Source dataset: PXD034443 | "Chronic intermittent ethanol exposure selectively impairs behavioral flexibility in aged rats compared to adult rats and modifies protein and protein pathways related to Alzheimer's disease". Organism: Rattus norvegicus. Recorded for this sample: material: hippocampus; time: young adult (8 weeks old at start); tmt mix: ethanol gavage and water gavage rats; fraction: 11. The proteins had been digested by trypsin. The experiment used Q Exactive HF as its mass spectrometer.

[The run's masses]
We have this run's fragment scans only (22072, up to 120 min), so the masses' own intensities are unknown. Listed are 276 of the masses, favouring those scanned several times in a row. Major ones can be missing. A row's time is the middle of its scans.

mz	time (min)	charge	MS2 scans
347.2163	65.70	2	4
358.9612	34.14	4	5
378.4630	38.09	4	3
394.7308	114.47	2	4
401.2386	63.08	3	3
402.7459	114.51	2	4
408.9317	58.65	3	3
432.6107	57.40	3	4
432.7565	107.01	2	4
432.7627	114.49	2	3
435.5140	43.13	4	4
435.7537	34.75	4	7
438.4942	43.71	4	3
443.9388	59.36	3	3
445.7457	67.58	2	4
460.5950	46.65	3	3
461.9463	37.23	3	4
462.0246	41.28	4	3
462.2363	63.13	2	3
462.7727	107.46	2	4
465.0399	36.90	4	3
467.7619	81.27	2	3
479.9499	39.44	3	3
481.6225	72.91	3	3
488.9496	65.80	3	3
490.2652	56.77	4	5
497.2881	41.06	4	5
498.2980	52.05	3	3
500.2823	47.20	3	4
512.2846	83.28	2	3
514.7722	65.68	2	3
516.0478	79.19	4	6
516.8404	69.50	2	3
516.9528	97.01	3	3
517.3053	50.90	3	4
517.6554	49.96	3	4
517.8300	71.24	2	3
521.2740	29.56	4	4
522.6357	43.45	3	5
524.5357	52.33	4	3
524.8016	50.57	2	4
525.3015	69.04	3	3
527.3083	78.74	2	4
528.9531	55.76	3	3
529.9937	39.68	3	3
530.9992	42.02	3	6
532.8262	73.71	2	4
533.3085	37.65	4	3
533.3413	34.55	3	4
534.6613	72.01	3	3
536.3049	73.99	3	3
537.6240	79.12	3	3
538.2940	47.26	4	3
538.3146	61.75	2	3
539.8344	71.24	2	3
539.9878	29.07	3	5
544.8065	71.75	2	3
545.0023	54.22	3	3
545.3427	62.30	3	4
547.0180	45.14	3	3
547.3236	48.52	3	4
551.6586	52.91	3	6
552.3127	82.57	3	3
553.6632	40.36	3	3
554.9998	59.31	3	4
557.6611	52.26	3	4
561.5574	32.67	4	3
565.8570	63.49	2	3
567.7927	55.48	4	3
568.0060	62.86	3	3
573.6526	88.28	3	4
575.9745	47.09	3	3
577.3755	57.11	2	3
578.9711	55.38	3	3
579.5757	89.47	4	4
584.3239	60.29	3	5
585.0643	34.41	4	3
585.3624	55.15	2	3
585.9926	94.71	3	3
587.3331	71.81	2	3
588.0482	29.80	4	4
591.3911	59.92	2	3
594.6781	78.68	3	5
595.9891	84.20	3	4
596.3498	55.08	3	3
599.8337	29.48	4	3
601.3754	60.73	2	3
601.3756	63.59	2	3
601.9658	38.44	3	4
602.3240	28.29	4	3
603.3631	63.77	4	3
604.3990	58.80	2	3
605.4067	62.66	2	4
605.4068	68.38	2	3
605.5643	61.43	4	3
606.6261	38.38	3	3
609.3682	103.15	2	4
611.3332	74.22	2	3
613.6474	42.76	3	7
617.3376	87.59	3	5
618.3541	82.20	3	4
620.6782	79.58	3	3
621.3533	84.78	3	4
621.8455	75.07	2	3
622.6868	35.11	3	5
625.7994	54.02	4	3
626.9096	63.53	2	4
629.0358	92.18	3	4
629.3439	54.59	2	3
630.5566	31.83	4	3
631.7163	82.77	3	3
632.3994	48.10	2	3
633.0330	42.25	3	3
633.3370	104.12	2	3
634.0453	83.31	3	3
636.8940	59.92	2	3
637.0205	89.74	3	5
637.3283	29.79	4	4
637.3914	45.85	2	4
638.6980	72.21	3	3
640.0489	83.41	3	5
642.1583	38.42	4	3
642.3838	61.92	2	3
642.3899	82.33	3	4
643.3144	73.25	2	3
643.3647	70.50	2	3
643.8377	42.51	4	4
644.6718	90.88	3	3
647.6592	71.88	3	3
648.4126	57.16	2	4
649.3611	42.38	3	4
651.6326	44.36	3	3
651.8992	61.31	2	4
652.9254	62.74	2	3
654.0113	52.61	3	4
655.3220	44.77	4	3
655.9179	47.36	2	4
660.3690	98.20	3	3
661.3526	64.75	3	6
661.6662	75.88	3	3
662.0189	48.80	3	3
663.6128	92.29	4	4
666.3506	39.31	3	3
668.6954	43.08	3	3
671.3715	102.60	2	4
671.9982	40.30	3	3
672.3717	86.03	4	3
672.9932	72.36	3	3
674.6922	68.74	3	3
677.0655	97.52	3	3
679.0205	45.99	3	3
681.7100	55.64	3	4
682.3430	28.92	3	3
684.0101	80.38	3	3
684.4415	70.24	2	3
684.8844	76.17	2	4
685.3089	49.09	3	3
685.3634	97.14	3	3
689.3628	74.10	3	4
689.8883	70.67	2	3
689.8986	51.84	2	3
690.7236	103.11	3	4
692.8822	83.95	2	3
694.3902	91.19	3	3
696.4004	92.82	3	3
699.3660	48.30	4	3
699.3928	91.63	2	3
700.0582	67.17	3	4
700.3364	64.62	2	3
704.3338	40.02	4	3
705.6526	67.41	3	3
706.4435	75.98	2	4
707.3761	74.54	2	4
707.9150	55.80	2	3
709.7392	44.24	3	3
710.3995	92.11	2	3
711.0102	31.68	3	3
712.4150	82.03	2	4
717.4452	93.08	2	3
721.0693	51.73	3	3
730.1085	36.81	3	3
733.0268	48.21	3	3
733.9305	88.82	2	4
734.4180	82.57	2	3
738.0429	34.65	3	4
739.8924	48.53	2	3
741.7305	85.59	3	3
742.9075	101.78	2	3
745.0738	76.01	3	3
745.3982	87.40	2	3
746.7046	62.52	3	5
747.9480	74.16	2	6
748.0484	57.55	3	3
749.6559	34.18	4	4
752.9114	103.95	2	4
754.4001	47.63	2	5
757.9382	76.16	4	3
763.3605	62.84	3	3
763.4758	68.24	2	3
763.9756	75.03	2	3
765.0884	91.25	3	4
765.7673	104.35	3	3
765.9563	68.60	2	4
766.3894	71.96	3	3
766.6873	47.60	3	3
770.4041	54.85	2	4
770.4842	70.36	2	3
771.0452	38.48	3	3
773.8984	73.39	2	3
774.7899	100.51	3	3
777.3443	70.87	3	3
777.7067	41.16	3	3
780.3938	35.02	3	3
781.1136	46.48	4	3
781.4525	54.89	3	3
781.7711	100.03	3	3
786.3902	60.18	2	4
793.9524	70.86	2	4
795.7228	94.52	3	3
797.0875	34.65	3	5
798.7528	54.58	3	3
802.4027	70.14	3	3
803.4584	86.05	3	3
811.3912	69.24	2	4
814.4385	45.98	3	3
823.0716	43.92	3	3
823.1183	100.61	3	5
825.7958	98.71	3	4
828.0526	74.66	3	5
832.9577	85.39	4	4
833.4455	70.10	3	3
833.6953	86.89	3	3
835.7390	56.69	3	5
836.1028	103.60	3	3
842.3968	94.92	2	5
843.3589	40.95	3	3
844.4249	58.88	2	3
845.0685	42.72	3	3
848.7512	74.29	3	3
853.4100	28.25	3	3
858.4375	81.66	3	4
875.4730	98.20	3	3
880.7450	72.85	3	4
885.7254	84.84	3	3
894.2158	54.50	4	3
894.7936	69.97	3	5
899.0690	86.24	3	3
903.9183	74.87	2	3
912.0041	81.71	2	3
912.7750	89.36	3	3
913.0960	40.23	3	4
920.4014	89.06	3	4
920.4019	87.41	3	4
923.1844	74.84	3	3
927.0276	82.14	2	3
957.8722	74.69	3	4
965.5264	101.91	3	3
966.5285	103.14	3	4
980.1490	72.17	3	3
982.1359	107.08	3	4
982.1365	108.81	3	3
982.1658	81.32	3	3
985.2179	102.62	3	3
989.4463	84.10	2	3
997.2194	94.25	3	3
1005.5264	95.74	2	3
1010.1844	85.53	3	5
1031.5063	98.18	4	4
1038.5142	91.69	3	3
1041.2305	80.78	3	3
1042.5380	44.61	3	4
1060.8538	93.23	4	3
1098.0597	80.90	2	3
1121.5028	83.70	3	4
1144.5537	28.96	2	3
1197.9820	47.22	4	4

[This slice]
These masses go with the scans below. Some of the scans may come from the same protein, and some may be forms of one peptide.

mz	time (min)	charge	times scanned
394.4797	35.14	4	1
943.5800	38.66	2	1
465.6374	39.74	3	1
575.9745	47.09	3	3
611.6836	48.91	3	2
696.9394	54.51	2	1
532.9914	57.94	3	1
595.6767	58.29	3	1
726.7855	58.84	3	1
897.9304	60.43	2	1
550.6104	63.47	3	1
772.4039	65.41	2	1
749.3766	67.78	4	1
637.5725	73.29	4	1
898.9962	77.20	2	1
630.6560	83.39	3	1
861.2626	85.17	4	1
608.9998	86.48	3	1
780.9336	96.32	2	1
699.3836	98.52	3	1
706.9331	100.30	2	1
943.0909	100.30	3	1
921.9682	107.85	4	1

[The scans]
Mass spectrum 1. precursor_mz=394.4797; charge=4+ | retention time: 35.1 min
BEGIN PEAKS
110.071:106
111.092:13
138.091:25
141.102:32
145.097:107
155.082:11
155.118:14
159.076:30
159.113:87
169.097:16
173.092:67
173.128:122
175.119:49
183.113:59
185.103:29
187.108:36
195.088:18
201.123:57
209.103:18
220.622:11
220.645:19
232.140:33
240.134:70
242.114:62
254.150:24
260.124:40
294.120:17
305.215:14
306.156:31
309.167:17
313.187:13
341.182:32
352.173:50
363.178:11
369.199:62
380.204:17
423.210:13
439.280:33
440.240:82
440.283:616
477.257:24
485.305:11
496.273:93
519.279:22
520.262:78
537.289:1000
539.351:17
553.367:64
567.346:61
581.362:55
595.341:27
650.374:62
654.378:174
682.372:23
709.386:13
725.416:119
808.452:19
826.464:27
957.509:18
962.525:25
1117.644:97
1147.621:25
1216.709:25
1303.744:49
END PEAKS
Peaks accounted for: 175.119 is y1, 232.140 is y2, 369.199 is y3, 185.103 is y3^2+, 440.240 is y4, 220.622 is y4^2+, 537.289 is y5, 650.374 is y6, 352.173 is y3-NH3, 423.210 is y4-NH3, 520.262 is y5-NH3, 242.114 is int(TAS-H2O), 260.124 is int(TAS), 306.156 is int(PAH), 363.178 is int(PAHG), 110.071 is Imm-H, 305.215 is intact tag
Best hit: [TMTpro]-VTASVYIPAHGR
Certainty: 98%
Also possible: none close

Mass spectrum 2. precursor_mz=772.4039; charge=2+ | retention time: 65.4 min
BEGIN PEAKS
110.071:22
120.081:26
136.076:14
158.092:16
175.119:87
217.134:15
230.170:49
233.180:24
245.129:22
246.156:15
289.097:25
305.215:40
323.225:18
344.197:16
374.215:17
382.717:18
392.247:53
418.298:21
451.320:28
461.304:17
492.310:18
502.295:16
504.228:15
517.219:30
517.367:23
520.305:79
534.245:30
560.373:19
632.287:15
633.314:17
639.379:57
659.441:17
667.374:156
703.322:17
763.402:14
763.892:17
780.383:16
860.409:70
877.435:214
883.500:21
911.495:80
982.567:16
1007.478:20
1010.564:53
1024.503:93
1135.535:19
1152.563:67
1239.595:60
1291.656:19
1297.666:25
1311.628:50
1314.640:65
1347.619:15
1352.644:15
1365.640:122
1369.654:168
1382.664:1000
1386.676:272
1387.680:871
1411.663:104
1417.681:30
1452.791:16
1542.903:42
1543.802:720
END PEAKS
Peaks accounted for: 175.119 is y1, 246.156 is y2, 374.215 is y3, 534.245 is y4, 633.314 is y5, 780.383 is y6, 877.435 is y7, 1024.503 is y8, 1152.563 is y9, 392.247 is b1, 520.305 is b2, 667.374 is b3, 911.495 is b5, 1010.564 is b6, 158.092 is y1-NH3, 517.219 is y4-NH3, 860.409 is y7-NH3, 1007.478 is y8-NH3, 1135.535 is y9-NH3, 502.295 is b2-H2O, 492.310 is a2, 639.379 is a3, 883.500 is a5, 982.567 is a6, 763.402 is p-H2O^2+, 763.892 is p-NH3^2+, 1543.802 is p, 344.197 is int(PFV), 504.228 is int(PFVC[Carbamidomethyl]), 632.287 is int(PFVC[Carbamidomethyl]Q), 703.322 is int(PFVC[Carbamidomethyl]QA), 120.081 is Imm-F, 305.215 is intact tag
Best hit: [TMTpro]-SQFPFVC[Carbamidomethyl]QAR
Certainty: 99%
Also possible: none close

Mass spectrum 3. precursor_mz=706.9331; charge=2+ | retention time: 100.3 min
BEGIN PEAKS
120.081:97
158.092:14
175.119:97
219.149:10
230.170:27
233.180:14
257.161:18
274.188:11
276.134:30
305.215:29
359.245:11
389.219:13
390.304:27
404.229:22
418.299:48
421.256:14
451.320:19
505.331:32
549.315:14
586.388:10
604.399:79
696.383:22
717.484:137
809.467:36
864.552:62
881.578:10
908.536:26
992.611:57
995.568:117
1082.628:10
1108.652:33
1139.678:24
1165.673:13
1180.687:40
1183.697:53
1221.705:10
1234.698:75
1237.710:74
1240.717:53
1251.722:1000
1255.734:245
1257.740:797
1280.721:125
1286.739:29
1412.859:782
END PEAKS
Peaks accounted for: 175.119 is y1, 274.188 is y2, 421.256 is y3, 549.315 is y4, 696.383 is y5, 809.467 is y6, 908.536 is y7, 995.568 is y8, 418.299 is b1, 505.331 is b2, 604.399 is b3, 717.484 is b4, 864.552 is b5, 992.611 is b6, 1139.678 is b7, 158.092 is y1-NH3, 257.161 is y2-NH3, 404.229 is y3-NH3, 586.388 is b3-H2O, 390.304 is a1, 1412.859 is p, 389.219 is int(LFQ), 120.081 is Imm-F, 305.215 is intact tag
Best hit: [TMTpro]-LSVLFQFVR
Certainty: 99%
Also possible: none close

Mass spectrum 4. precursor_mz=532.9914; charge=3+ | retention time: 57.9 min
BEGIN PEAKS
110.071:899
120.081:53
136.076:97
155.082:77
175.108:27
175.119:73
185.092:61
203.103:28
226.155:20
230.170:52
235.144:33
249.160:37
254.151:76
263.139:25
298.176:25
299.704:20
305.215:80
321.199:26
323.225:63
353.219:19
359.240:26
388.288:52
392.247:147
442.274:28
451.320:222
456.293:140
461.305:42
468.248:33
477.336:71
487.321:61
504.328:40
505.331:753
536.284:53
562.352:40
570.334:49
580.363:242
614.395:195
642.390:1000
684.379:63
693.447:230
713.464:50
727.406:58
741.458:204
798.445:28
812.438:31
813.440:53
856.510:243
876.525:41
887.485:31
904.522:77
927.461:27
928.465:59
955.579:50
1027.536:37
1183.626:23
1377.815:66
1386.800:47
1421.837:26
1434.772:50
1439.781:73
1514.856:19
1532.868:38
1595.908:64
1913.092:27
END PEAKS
Peaks accounted for: 451.320 is y1, 580.363 is y2, 693.447 is y3, 856.510 is y4, 955.579 is y5, 392.247 is b1, 505.331 is b2, 642.390 is b3, 741.458 is b4, 904.522 is b5, 562.352 is y2-H2O, 487.321 is b2-H2O, 477.336 is a2, 614.395 is a3, 713.464 is a4, 876.525 is a5, 235.144 is int(VY-CO), 263.139 is int(VY), 110.071 is Imm-H, 136.076 is Imm-Y, 305.215 is intact tag
Best hit: [TMTpro]-SLHVYLEK[TMTpro]
Certainty: 99%
Also possible: none close

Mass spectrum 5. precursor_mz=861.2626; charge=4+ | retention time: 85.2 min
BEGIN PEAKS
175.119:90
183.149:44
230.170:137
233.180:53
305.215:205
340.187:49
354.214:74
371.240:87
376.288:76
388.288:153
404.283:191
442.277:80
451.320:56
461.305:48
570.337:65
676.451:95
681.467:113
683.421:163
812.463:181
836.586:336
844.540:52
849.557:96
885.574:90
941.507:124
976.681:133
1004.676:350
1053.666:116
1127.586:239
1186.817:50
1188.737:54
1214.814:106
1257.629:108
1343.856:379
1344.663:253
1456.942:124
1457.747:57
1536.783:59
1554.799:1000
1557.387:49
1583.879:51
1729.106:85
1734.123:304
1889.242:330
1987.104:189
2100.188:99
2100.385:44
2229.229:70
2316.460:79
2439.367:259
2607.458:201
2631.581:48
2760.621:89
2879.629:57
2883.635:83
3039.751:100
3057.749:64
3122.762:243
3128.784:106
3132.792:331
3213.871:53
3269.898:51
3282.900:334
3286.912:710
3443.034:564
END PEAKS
Peaks accounted for: 175.119 is y1, 371.240 is y3, 442.277 is y4, 570.337 is y5, 683.421 is y6, 812.463 is y7, 941.507 is y8, 1127.586 is y9, 404.283 is b1, 836.586 is b2, 1004.676 is b4, 1214.814 is b6, 1343.856 is b7, 1456.942 is b8, 1889.242 is b9, 354.214 is y3-NH3, 1536.783 is y13-NH3, 376.288 is a1, 976.681 is a4, 1186.817 is a6, 340.187 is int(PLE), 885.574 is int(PLEIK[TMTpro]), 305.215 is intact tag
Best hit: [TMTpro]-VK[TMTpro]PAPLEIK[TMTpro]PLSEWEELQAPVR
Certainty: 99%
Also possible: none close

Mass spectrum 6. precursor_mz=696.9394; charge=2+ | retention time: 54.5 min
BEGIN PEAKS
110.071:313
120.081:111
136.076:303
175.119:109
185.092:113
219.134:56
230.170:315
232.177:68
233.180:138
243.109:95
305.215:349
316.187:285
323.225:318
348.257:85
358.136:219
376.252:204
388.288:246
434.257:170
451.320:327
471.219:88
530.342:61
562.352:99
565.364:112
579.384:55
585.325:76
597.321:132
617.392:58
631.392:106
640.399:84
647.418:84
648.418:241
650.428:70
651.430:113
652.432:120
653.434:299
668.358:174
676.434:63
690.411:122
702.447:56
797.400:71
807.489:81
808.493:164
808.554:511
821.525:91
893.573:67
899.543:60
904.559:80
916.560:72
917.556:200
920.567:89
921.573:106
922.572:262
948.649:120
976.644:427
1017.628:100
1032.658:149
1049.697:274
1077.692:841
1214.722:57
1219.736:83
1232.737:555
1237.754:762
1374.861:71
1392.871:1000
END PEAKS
Peaks accounted for: 219.134 is y2, 316.187 is y3, 585.325 is y6, 1017.628 is y7, 376.252 is b1, 808.554 is b2, 976.644 is b4, 1077.692 is b5, 631.392 is b7^2+, 530.342 is b5-H2O^2+, 348.257 is a1, 948.649 is a4, 1049.697 is a5, 1392.871 is p, 702.447 is int(K[TMTpro]PAT), 305.215 is intact tag
Best hit: [TMTpro]-AK[TMTpro]PATPSL
Certainty: 95%
Also possible: none close

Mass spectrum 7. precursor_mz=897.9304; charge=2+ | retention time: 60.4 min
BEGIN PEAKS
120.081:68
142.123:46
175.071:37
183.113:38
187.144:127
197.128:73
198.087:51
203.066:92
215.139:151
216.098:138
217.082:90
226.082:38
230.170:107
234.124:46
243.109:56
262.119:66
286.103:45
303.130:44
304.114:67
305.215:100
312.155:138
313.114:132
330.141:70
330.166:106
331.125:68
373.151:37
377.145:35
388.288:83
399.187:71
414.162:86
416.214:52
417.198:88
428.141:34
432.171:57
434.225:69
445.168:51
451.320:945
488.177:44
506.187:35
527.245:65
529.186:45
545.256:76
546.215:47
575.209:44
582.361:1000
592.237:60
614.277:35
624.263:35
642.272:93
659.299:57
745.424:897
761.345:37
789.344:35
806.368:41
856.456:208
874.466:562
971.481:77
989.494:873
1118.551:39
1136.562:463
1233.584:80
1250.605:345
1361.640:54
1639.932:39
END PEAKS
Peaks accounted for: 451.320 is y1, 582.361 is y2, 745.424 is y3, 874.466 is y4, 989.494 is y5, 1136.562 is y6, 1250.605 is y7, 215.139 is b2, 330.166 is b3, 417.198 is b4, 545.256 is b5, 659.299 is b6, 806.368 is b7, 856.456 is y4-H2O, 971.481 is y5-H2O, 1118.551 is y6-H2O, 1233.584 is y7-NH3, 1361.640 is y8-NH3, 197.128 is b2-H2O, 312.155 is b3-H2O, 399.187 is b4-H2O, 527.245 is b5-H2O, 642.272 is b6-NH3, 789.344 is b7-NH3, 187.144 is a2, 175.071 is int(DS-CO), 198.087 is int(SQ-H2O), 203.066 is int(DS), 216.098 is int(SQ), 217.082 is int(TD), 234.124 is int(NF-CO), 243.109 is int(QN), 262.119 is int(NF), 286.103 is int(TDS-H2O), 304.114 is int(TDS), 313.114 is int(DSQ-H2O), 330.141 is int(SQN), 331.125 is int(DSQ), 377.145 is int(NFD), 432.171 is int(TDSQ), 445.168 is int(DSQN), 506.187 is int(NFDE), 120.081 is Imm-F, 305.215 is intact tag
Best hit: LTDSQNFDEYMK[TMTpro]
Certainty: 99%
Also possible: none close

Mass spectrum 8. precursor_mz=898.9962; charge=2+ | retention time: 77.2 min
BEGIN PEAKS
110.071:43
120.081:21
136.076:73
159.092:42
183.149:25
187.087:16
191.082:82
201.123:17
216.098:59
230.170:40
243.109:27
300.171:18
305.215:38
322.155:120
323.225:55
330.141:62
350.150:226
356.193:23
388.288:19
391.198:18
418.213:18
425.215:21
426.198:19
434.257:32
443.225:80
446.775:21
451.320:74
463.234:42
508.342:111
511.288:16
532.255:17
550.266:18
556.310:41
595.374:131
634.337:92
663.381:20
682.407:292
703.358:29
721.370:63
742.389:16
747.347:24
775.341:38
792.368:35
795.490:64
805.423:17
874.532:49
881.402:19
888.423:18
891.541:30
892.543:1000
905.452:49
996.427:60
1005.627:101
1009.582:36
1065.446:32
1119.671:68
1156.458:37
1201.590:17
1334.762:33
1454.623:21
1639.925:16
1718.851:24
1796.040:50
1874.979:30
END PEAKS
Peaks accounted for: 451.320 is y1, 508.342 is y2, 595.374 is y3, 682.407 is y4, 795.490 is y5, 892.543 is y6, 446.775 is y6^2+, 1005.627 is y7, 1119.671 is y8, 1334.762 is y10, 350.150 is b2, 463.234 is b3, 550.266 is b4, 792.368 is b6, 905.452 is b7, 874.532 is y6-H2O, 532.255 is b4-H2O, 775.341 is b6-NH3, 888.423 is b7-NH3, 322.155 is a2, 201.123 is int(LS), 216.098 is int(SQ), 243.109 is int(QN), 300.171 is int(WL), 330.141 is int(SQN), 356.193 is int(QNL), 443.225 is int(LSQN), 136.076 is Imm-Y, 159.092 is Imm-W, 305.215 is intact tag
Best hit: YWLSQNLPISSGK[TMTpro]
Certainty: 99%
Also possible: none close

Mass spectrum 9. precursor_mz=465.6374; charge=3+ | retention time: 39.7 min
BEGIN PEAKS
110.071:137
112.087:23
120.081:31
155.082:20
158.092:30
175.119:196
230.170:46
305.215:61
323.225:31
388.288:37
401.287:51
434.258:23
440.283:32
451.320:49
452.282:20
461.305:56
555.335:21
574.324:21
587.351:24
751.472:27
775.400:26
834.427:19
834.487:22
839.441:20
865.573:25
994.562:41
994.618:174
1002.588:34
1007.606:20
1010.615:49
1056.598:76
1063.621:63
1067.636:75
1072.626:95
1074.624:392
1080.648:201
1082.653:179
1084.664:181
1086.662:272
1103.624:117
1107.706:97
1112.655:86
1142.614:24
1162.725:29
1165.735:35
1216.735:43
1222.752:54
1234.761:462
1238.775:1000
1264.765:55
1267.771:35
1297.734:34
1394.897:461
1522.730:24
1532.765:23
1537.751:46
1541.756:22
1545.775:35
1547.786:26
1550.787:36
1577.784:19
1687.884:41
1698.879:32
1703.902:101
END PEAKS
Peaks accounted for: 175.119 is y1, 401.287 is y3, 587.351 is y5, 865.573 is b3, 994.618 is b4, 1107.706 is b5, 158.092 is y1-NH3, 1394.897 is p, 112.087 is Imm-R-NH3, 305.215 is intact tag
Best hit: [TMTpro]-AK[TMTpro]GEILR
Certainty: 90%
Also possible: none close

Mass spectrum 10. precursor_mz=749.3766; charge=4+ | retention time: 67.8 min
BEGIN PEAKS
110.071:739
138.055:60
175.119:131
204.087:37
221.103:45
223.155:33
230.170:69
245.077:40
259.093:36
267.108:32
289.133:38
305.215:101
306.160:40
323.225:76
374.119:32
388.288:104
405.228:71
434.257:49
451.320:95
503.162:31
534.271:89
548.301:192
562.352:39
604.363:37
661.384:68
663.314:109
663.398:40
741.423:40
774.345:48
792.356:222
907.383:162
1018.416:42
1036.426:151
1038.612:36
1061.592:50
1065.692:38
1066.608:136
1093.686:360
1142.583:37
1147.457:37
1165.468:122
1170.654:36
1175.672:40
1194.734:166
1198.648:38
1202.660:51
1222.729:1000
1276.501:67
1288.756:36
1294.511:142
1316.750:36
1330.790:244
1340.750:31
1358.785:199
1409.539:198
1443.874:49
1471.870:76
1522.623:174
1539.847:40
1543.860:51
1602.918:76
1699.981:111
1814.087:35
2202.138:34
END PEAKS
Peaks accounted for: 175.119 is y1, 306.160 is y2, 405.228 is y3, 534.271 is y4, 663.314 is y5, 792.356 is y6, 907.383 is y7, 1036.426 is y8, 1165.468 is y9, 1294.511 is y10, 1409.539 is y11, 1522.623 is y12, 434.257 is b1, 548.301 is b2, 661.384 is b3, 1093.686 is b4, 1222.729 is b5, 289.133 is y2-NH3, 774.345 is y6-H2O, 1018.416 is y8-H2O, 1147.457 is y9-H2O, 1276.501 is y10-H2O, 1065.692 is a4, 1194.734 is a5, 245.077 is int(DE), 259.093 is int(EE), 267.108 is int(EH), 374.119 is int(DEE), 503.162 is int(DEEE), 562.352 is int(K[TMTpro]E), 110.071 is Imm-H, 305.215 is intact tag
Best hit: [TMTpro]-ENIK[TMTpro]EHLLDEEEDEEEVMR
Certainty: 99%
Also possible: none close

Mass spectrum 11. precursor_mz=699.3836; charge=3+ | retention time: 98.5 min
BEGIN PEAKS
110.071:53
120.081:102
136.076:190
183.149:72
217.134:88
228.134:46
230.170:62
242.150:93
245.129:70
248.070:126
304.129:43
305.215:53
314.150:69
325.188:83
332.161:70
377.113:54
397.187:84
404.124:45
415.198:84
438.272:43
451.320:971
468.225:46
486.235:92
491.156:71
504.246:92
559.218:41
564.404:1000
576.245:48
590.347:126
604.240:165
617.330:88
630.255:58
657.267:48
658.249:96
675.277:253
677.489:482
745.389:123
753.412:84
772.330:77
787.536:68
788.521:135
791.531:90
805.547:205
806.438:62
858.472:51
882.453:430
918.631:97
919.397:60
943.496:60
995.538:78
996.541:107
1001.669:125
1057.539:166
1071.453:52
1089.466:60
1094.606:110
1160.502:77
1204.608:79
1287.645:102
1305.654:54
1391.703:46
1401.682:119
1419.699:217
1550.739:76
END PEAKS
Peaks accounted for: 451.320 is y1, 564.404 is y2, 677.489 is y3, 805.547 is y4, 918.631 is y5, 248.070 is b2, 377.113 is b3, 491.156 is b4, 604.240 is b5, 675.277 is b6, 772.330 is b7, 919.397 is b8, 787.536 is y4-H2O, 788.521 is y4-NH3, 996.541 is y15-NH3^2+, 657.267 is b6-H2O, 658.249 is b6-NH3, 1089.466 is b10-H2O, 1160.502 is b11-H2O, 576.245 is a5, 217.134 is int(PF-CO), 228.134 is int(NL), 242.150 is int(LQ), 245.129 is int(PF), 314.150 is int(PFS-H2O), 332.161 is int(PFS), 404.124 is int(C[Carbamidomethyl]EN), 504.246 is int(PFSTA), 617.330 is int(PFSTAL), 120.081 is Imm-F, 305.215 is intact tag
Best hit: SC[Carbamidomethyl]ENLAPFSTALQLLK[TMTpro]
Certainty: 99%
Also possible: none close

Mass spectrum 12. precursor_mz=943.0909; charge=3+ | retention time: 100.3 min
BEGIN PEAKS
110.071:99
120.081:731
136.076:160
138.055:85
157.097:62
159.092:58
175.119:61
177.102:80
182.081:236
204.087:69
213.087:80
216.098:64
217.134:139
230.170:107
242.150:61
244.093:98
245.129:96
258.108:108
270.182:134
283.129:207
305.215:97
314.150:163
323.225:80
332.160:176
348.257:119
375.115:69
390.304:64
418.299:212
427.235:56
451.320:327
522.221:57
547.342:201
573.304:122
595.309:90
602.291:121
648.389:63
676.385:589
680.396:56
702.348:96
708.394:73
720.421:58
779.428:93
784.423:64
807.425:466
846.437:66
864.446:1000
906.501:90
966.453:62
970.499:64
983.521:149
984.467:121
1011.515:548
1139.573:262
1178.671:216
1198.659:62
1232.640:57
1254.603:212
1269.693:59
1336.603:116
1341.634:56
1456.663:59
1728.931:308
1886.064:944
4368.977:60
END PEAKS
Peaks accounted for: 182.081 is y1, 283.129 is y2, 984.467 is y8, 418.299 is b1, 547.342 is b2, 676.385 is b3, 807.425 is b4, 864.446 is b5, 1011.515 is b6, 1139.573 is b7, 1254.603 is b8, 1341.634 is b9, 1456.663 is b10, 522.221 is y4-H2O, 966.453 is y8-H2O, 846.437 is b5-H2O, 390.304 is a1, 648.389 is a3, 779.428 is a4, 983.521 is a6, 216.098 is int(SQ), 217.134 is int(PF-CO), 242.150 is int(LQ), 244.093 is int(QD), 245.129 is int(PF), 258.108 is int(QE), 314.150 is int(PFS-H2O), 332.160 is int(PFS), 375.115 is int(DSDG), 573.304 is int(PFSLQ), 702.348 is int(PFSLQE), 120.081 is Imm-F, 136.076 is Imm-Y, 305.215 is intact tag
Best hit: [TMTpro]-LEEMGFQDSDGDSQPFSLQETY
Certainty: 99%
Also possible: none close

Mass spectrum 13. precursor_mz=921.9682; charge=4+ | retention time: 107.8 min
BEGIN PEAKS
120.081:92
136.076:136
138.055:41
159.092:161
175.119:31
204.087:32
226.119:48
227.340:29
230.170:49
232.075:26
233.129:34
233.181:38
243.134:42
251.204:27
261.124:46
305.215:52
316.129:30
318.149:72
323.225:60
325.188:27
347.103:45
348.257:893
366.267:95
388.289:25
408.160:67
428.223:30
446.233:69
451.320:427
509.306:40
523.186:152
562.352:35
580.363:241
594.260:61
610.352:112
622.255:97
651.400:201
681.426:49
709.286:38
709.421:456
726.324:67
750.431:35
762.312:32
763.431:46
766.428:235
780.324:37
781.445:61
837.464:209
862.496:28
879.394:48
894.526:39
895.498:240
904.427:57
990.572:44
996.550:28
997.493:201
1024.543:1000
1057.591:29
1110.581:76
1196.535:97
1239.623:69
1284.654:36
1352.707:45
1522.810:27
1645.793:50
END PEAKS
Peaks accounted for: 451.320 is y1, 580.363 is y2, 651.400 is y3, 766.428 is y4, 837.464 is y5, 997.493 is y6, 1110.581 is y7, 1239.623 is y8, 1352.707 is y9, 1522.810 is y11, 509.306 is b2, 610.352 is b3, 709.421 is b4, 895.498 is b5, 1024.543 is b6, 1284.654 is b8, 1645.793 is b11, 562.352 is y2-H2O, 681.426 is a4, 996.550 is a6, 232.075 is int(C[Carbamidomethyl]A), 233.129 is int(PY-CO), 243.134 is int(LE), 261.124 is int(PY), 316.129 is int(WE), 318.149 is int(LM[Oxidation]G), 347.103 is int(C[Carbamidomethyl]AD), 408.160 is int(PYM[Oxidation]), 523.186 is int(PYM[Oxidation]D), 622.255 is int(PYM[Oxidation]DV), 709.286 is int(PYM[Oxidation]DVS), 120.081 is Imm-F, 136.076 is Imm-Y, 159.092 is Imm-W, 305.215 is intact tag
Best hit: [TMTpro]-GFTVWEPYM[Oxidation]DVSAVLM[Oxidation]GLLELC[Carbamidomethyl]ADAEK[TMTpro]
Certainty: 99%
Also possible: none close

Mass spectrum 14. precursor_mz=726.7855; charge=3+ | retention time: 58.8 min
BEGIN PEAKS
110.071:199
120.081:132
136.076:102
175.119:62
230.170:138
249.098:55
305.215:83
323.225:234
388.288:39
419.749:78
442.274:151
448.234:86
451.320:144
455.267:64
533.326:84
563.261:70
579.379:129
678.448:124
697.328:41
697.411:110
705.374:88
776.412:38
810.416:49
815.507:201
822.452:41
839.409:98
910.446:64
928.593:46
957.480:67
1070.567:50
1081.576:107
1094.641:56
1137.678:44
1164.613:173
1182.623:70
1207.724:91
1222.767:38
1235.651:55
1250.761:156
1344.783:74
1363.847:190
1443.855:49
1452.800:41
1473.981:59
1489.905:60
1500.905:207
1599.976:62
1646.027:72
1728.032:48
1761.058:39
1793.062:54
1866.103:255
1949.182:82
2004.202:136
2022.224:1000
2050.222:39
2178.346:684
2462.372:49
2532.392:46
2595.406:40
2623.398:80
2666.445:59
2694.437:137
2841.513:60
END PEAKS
Peaks accounted for: 451.320 is y1, 579.379 is y2, 678.448 is y3, 815.507 is y4, 928.593 is y5, 1473.981 is y7, 1646.027 is y9, 1761.058 is y10, 533.326 is b2, 705.374 is b4, 1137.678 is b5, 1250.761 is b6, 1363.847 is b7, 1500.905 is b8, 1599.976 is b9, 1728.032 is b10, 1222.767 is a6, 2178.346 is p, 110.071 is Imm-H, 305.215 is intact tag
Best hit: [TMTpro]-LDGDK[TMTpro]LIHVQK[TMTpro]
Certainty: 99%
Also possible: none close

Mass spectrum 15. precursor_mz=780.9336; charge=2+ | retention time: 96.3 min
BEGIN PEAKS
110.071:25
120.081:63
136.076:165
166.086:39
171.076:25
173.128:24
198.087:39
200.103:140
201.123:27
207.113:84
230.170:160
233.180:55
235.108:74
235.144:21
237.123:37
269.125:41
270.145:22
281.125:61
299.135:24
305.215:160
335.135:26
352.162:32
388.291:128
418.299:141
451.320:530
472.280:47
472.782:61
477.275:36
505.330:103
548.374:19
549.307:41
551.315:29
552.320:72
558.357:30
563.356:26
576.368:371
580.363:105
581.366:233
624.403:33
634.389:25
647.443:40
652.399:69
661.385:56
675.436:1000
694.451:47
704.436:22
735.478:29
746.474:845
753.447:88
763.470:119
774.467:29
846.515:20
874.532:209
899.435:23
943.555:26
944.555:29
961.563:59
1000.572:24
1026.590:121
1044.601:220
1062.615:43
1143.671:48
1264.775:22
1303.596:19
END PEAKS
Peaks accounted for: 166.086 is y1, 237.123 is y2, 418.299 is b1, 505.330 is b2, 576.368 is b3, 675.436 is b4, 746.474 is b5, 874.532 is b6, 961.563 is b7, 1062.615 is b8, 558.357 is b3-H2O, 943.555 is b7-H2O, 1044.601 is b8-H2O, 1143.671 is b9-H2O, 548.374 is a3, 647.443 is a4, 173.128 is int(TV-CO), 200.103 is int(AQ), 201.123 is int(TV), 207.113 is int(YA-CO), 235.108 is int(YA), 120.081 is Imm-F, 136.076 is Imm-Y, 305.215 is intact tag, 944.555 is b7-H2O isotope
Best hit: [TMTpro]-LSAVAQSTVYAF
Certainty: 99%
Also possible: none close

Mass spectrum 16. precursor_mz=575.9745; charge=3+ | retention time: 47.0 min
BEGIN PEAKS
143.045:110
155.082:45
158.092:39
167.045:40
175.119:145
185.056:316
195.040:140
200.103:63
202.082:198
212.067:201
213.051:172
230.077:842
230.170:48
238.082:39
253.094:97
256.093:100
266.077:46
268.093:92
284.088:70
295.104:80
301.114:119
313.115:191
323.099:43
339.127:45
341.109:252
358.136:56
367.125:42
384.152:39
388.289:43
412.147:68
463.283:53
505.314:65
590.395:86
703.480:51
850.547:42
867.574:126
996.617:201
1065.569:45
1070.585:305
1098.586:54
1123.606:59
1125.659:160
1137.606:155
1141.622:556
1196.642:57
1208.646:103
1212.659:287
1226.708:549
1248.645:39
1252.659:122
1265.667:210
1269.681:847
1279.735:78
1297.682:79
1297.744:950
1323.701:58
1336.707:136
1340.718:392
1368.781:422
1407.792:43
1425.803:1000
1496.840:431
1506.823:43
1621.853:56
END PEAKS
Peaks accounted for: 175.119 is y1, 867.574 is y4, 996.617 is y5, 1125.659 is y6, 1226.708 is y7, 1297.744 is y8, 1368.781 is y9, 1425.803 is y10, 1496.840 is y11, 230.077 is b2, 301.114 is b3, 358.136 is b4, 158.092 is y1-NH3, 590.395 is y2-NH3, 703.480 is y3-NH3, 850.547 is y4-NH3, 1279.735 is y8-H2O, 1407.792 is y10-H2O, 212.067 is b2-H2O, 213.051 is b2-NH3, 284.088 is b3-NH3, 341.109 is b4-NH3, 412.147 is b5-NH3, 202.082 is a2, 200.103 is int(AGA)
Best hit: DNAGAATEEFIK[TMTpro]R
Certainty: 99%
Also possible: none close

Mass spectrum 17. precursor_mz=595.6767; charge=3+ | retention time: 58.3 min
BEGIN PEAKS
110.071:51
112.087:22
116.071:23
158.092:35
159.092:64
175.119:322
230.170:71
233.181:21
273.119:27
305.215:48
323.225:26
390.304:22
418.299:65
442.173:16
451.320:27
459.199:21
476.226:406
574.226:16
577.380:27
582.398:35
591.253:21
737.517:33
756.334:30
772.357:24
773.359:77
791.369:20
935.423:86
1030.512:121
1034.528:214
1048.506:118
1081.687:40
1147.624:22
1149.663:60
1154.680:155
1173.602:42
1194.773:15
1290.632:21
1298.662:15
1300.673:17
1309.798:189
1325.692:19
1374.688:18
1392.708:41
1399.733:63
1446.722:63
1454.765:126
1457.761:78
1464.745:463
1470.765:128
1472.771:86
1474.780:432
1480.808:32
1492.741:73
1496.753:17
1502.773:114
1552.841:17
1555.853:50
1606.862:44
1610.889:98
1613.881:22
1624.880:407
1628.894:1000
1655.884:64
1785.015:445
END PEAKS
Peaks accounted for: 175.119 is y1, 476.226 is y3, 591.253 is y4, 791.369 is y6, 935.423 is y8, 1048.506 is y9, 737.517 is b1, 1081.687 is b5, 1194.773 is b6, 1309.798 is b7, 158.092 is y1-NH3, 273.119 is y2-NH3, 459.199 is y3-NH3, 574.226 is y4-NH3, 773.359 is y6-H2O, 1785.015 is p, 112.087 is Imm-R-NH3, 159.092 is Imm-W, 305.215 is intact tag
Best hit: [TMTpro]-K[TMTpro]LGSSLDWDR
Certainty: 99%
Also possible: none close

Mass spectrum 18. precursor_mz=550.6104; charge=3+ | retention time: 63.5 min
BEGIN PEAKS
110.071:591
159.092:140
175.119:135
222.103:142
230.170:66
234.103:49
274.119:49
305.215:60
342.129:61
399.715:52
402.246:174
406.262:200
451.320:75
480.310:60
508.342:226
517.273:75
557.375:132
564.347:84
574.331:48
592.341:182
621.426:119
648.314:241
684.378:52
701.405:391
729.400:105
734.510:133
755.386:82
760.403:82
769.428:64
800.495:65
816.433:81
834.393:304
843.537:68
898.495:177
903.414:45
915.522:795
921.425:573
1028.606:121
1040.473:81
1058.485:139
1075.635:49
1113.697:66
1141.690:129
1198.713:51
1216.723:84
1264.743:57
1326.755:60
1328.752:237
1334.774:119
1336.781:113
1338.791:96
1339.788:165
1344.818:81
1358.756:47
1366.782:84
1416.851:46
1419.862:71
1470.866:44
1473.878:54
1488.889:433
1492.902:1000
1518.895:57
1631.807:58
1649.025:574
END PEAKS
Peaks accounted for: 175.119 is y1, 402.246 is y3, 517.273 is y4, 648.314 is y5, 834.393 is y6, 921.425 is y7, 1058.485 is y8, 406.262 is b1, 592.341 is b2, 729.400 is b3, 816.433 is b4, 903.414 is y7-H2O, 1040.473 is y8-H2O, 574.331 is b2-H2O, 399.715 is b4-H2O^2+, 564.347 is a2, 701.405 is a3, 110.071 is Imm-H, 159.092 is Imm-W, 305.215 is intact tag
Best hit: [TMTpro]-TWHSWMDNIR
Certainty: 99%
Also possible: none close
Apparently also in the isolation window: [TMTpro]-RIPEDILGK[TMTpro] (3+), giving 451.320 is y1, 508.342 is y2, 621.426 is y3, 734.510 is y4, 800.495 is b4, 915.522 is b5, 1028.606 is b6, 1075.635 is y7, 1141.690 is b7, 1198.713 is b8

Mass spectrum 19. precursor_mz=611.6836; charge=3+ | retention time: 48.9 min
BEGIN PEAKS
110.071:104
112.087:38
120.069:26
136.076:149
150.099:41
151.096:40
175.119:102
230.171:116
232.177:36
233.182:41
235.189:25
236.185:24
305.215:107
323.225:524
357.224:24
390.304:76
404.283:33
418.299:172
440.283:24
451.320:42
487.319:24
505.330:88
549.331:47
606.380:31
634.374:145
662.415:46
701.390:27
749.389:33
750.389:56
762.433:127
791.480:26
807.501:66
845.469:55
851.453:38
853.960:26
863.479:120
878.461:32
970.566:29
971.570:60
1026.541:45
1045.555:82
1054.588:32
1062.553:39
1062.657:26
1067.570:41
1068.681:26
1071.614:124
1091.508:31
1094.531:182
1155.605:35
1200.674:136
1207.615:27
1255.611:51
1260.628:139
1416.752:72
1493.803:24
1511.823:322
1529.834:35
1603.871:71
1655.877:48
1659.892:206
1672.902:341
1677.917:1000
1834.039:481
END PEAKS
Peaks accounted for: 175.119 is y1, 807.501 is y4, 970.566 is y5, 1071.614 is y6, 505.330 is b2, 762.433 is b4, 863.479 is b5, 1026.541 is b6, 1054.588 is y6-NH3, 487.319 is b2-H2O, 845.469 is b5-H2O, 112.087 is Imm-R-NH3, 136.076 is Imm-Y, 305.215 is intact tag
Best hit: [TMTpro]-SLQETYEAK[TMTpro]R
Certainty: 95%
Also possible: none close

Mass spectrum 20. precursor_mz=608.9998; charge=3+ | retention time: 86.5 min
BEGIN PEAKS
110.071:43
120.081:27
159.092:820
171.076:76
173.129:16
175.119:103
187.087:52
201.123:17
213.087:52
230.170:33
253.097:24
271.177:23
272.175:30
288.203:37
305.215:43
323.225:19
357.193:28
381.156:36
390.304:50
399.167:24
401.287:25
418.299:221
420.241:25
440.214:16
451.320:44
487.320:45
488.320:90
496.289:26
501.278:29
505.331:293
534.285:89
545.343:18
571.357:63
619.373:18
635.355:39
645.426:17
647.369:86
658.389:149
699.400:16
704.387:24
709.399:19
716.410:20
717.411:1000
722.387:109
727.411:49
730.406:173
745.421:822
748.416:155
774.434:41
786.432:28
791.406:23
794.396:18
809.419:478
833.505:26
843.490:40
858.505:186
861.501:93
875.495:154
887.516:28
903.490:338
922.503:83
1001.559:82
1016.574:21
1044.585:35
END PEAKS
Peaks accounted for: 175.119 is y1, 288.203 is y2, 401.287 is y3, 488.320 is y4, 635.355 is y5, 722.387 is y6, 809.419 is y7, 922.503 is y8, 418.299 is b1, 505.331 is b2, 717.411 is b4, 903.490 is b5, 1016.574 is b6, 271.177 is y2-NH3, 571.357 is y5-CH4SO, 658.389 is y6-CH4SO, 745.421 is y7-CH4SO, 791.406 is y7-H2O, 858.505 is y8-CH4SO, 1044.585 is y9-CH4SO, 487.320 is b2-H2O, 699.400 is b4-H2O, 390.304 is a1, 875.495 is a5, 173.129 is int(IS-CO), 201.123 is int(IS), 213.087 is int(PD), 399.167 is int(PDW), 159.092 is Imm-W, 305.215 is intact tag
Best hit: [TMTpro]-ISPDWISSM[Oxidation]SIIR
Certainty: 99%
Also possible: none close

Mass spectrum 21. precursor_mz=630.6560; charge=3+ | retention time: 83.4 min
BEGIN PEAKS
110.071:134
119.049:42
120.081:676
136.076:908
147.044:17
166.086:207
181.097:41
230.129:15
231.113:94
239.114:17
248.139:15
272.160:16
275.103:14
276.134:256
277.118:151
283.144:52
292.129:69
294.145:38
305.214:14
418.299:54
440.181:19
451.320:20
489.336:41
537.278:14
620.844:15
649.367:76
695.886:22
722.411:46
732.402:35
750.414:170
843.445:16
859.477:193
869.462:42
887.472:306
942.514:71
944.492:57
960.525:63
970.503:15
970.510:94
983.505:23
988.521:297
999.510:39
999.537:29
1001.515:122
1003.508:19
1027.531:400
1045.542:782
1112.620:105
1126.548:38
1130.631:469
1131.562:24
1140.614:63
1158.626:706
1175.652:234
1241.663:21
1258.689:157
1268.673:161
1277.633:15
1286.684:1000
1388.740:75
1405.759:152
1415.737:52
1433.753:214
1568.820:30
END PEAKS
Peaks accounted for: 166.086 is y1, 294.145 is y2, 418.299 is b1, 489.336 is b2, 649.367 is b3, 750.414 is b4, 887.472 is b5, 988.521 is b6, 1045.542 is b7, 1158.626 is b8, 1286.684 is b9, 1433.753 is b10, 276.134 is y2-H2O, 277.118 is y2-NH3, 440.181 is y3-NH3, 732.402 is b4-H2O, 869.462 is b5-H2O, 970.510 is b6-H2O, 1027.531 is b7-H2O, 1140.614 is b8-H2O, 1268.673 is b9-H2O, 1415.737 is b10-H2O, 859.477 is a5, 960.525 is a6, 1130.631 is a8, 1258.689 is a9, 1405.759 is a10, 239.114 is int(TH), 272.160 is int(TGI), 292.129 is int(YQ), 110.071 is Imm-H, 120.081 is Imm-F, 136.076 is Imm-Y, 305.214 is intact tag
Best hit: [TMTpro]-LAC[Carbamidomethyl]THTGIQFYQF
Certainty: 99%
Also possible: none close

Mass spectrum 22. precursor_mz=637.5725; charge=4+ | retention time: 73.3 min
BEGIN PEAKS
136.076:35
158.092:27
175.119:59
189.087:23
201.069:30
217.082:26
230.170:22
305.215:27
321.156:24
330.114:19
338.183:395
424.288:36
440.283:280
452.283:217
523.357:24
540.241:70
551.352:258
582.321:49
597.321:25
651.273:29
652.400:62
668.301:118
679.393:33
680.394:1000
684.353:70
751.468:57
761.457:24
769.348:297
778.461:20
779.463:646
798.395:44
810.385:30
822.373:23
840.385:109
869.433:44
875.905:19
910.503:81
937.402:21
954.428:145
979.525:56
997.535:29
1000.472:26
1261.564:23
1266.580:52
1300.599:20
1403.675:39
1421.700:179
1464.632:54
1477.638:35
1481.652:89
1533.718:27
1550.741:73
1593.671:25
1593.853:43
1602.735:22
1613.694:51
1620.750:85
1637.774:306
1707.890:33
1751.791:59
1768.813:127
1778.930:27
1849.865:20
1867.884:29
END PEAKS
Peaks accounted for: none
Best hit: unidentified

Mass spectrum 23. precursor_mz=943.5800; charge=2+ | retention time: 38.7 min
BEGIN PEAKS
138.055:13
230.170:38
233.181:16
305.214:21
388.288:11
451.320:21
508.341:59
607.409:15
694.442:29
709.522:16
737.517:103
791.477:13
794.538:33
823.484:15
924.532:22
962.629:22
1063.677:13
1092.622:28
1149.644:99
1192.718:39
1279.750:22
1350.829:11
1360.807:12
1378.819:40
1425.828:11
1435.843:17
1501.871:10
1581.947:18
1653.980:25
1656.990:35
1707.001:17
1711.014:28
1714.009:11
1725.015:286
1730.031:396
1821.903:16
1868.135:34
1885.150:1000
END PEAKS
Peaks accounted for: 451.320 is y1, 508.341 is y2, 607.409 is y3, 694.442 is y4, 823.484 is y5, 924.532 is y6, 1092.622 is y8, 1149.644 is y9, 737.517 is b1, 794.538 is b2, 962.629 is b4, 1063.677 is b5, 1192.718 is b6, 1279.750 is b7, 1378.819 is b8, 1435.843 is b9, 1360.807 is b8-H2O, 709.522 is a1, 1350.829 is a8, 305.214 is intact tag
Best hit: [TMTpro]-K[TMTpro]GPATESVGK[TMTpro]
Certainty: 99%
Also possible: none close

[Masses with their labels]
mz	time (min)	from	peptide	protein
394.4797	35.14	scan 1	[TMTpro]-VTASVYIPAHGR	Wdr7
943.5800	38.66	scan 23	[TMTpro]-K[TMTpro]GPATESVGK[TMTpro]	Wdr7
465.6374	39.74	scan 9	[TMTpro]-AK[TMTpro]GEILR	Wdr7
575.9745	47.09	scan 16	DNAGAATEEFIK[TMTpro]R	Aldoc
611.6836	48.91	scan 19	[TMTpro]-SLQETYEAK[TMTpro]R	Septin8 (or a close relative)
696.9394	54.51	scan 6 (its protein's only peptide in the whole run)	[TMTpro]-AK[TMTpro]PATPSL	Bicd2 (rests on one peptide)
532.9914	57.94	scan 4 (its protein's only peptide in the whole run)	[TMTpro]-SLHVYLEK[TMTpro]	Eci1 (rests on one peptide)
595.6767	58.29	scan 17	[TMTpro]-K[TMTpro]LGSSLDWDR	Vars1
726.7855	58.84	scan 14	[TMTpro]-LDGDK[TMTpro]LIHVQK[TMTpro]	Fabp7
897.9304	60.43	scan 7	LTDSQNFDEYMK[TMTpro]	Fabp7
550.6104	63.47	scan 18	[TMTpro]-TWHSWMDNIR	Vars1
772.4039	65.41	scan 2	[TMTpro]-SQFPFVC[Carbamidomethyl]QAR	Gabbr1
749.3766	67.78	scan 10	[TMTpro]-ENIK[TMTpro]EHLLDEEEDEEEVMR	Wdr7
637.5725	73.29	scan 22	no label	-
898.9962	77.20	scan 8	YWLSQNLPISSGK[TMTpro]	Mpst
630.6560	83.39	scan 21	[TMTpro]-LAC[Carbamidomethyl]THTGIQFYQF	Wdr7
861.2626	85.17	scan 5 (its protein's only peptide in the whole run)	[TMTpro]-VK[TMTpro]PAPLEIK[TMTpro]PLSEWEELQAPVR	Gab1 (rests on one peptide)
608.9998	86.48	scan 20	[TMTpro]-ISPDWISSM[Oxidation]SIIR	Wdr7
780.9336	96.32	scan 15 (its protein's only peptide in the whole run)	[TMTpro]-LSAVAQSTVYAF	Gpx1 (rests on one peptide)
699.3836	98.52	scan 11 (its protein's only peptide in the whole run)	SC[Carbamidomethyl]ENLAPFSTALQLLK[TMTpro]	Aimp2 (rests on one peptide)
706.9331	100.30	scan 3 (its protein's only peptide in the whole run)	[TMTpro]-LSVLFQFVR	Ubxn6 (rests on one peptide)
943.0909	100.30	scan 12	[TMTpro]-LEEMGFQDSDGDSQPFSLQETY	Septin8
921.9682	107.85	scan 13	[TMTpro]-GFTVWEPYM[Oxidation]DVSAVLM[Oxidation]GLLELC[Carbamidomethyl]ADAEK[TMTpro]	Wdr7

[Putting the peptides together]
- Scans 1, 9, 10, 13, 20, 21 and 23: 7 peptides of WD repeat-containing protein 7 (Wdr7, Q9ERH3). These scans cover residues 107-119, 156-168, 409-420, 752-770, 868-877, 1206-1232 and 1300-1306 of its 1488 residues.
- Scans 7 and 14: 2 peptides of Fatty acid-binding protein, brain (Fabp7, P55051). These scans cover residues 11-22 and 87-97 of its 132 residues.
- Scans 12 and 19: 2 peptides of Septin-8 (Septin8, B0BNF1). These scans cover residues 305-330 of its 442 residues. 1 of the peptides could also come from a close relative.
- Scans 17 and 18: 2 peptides of Valine--tRNA ligase (Vars1, Q04462). These scans cover residues 433-442 and 708-717 of its 1264 residues.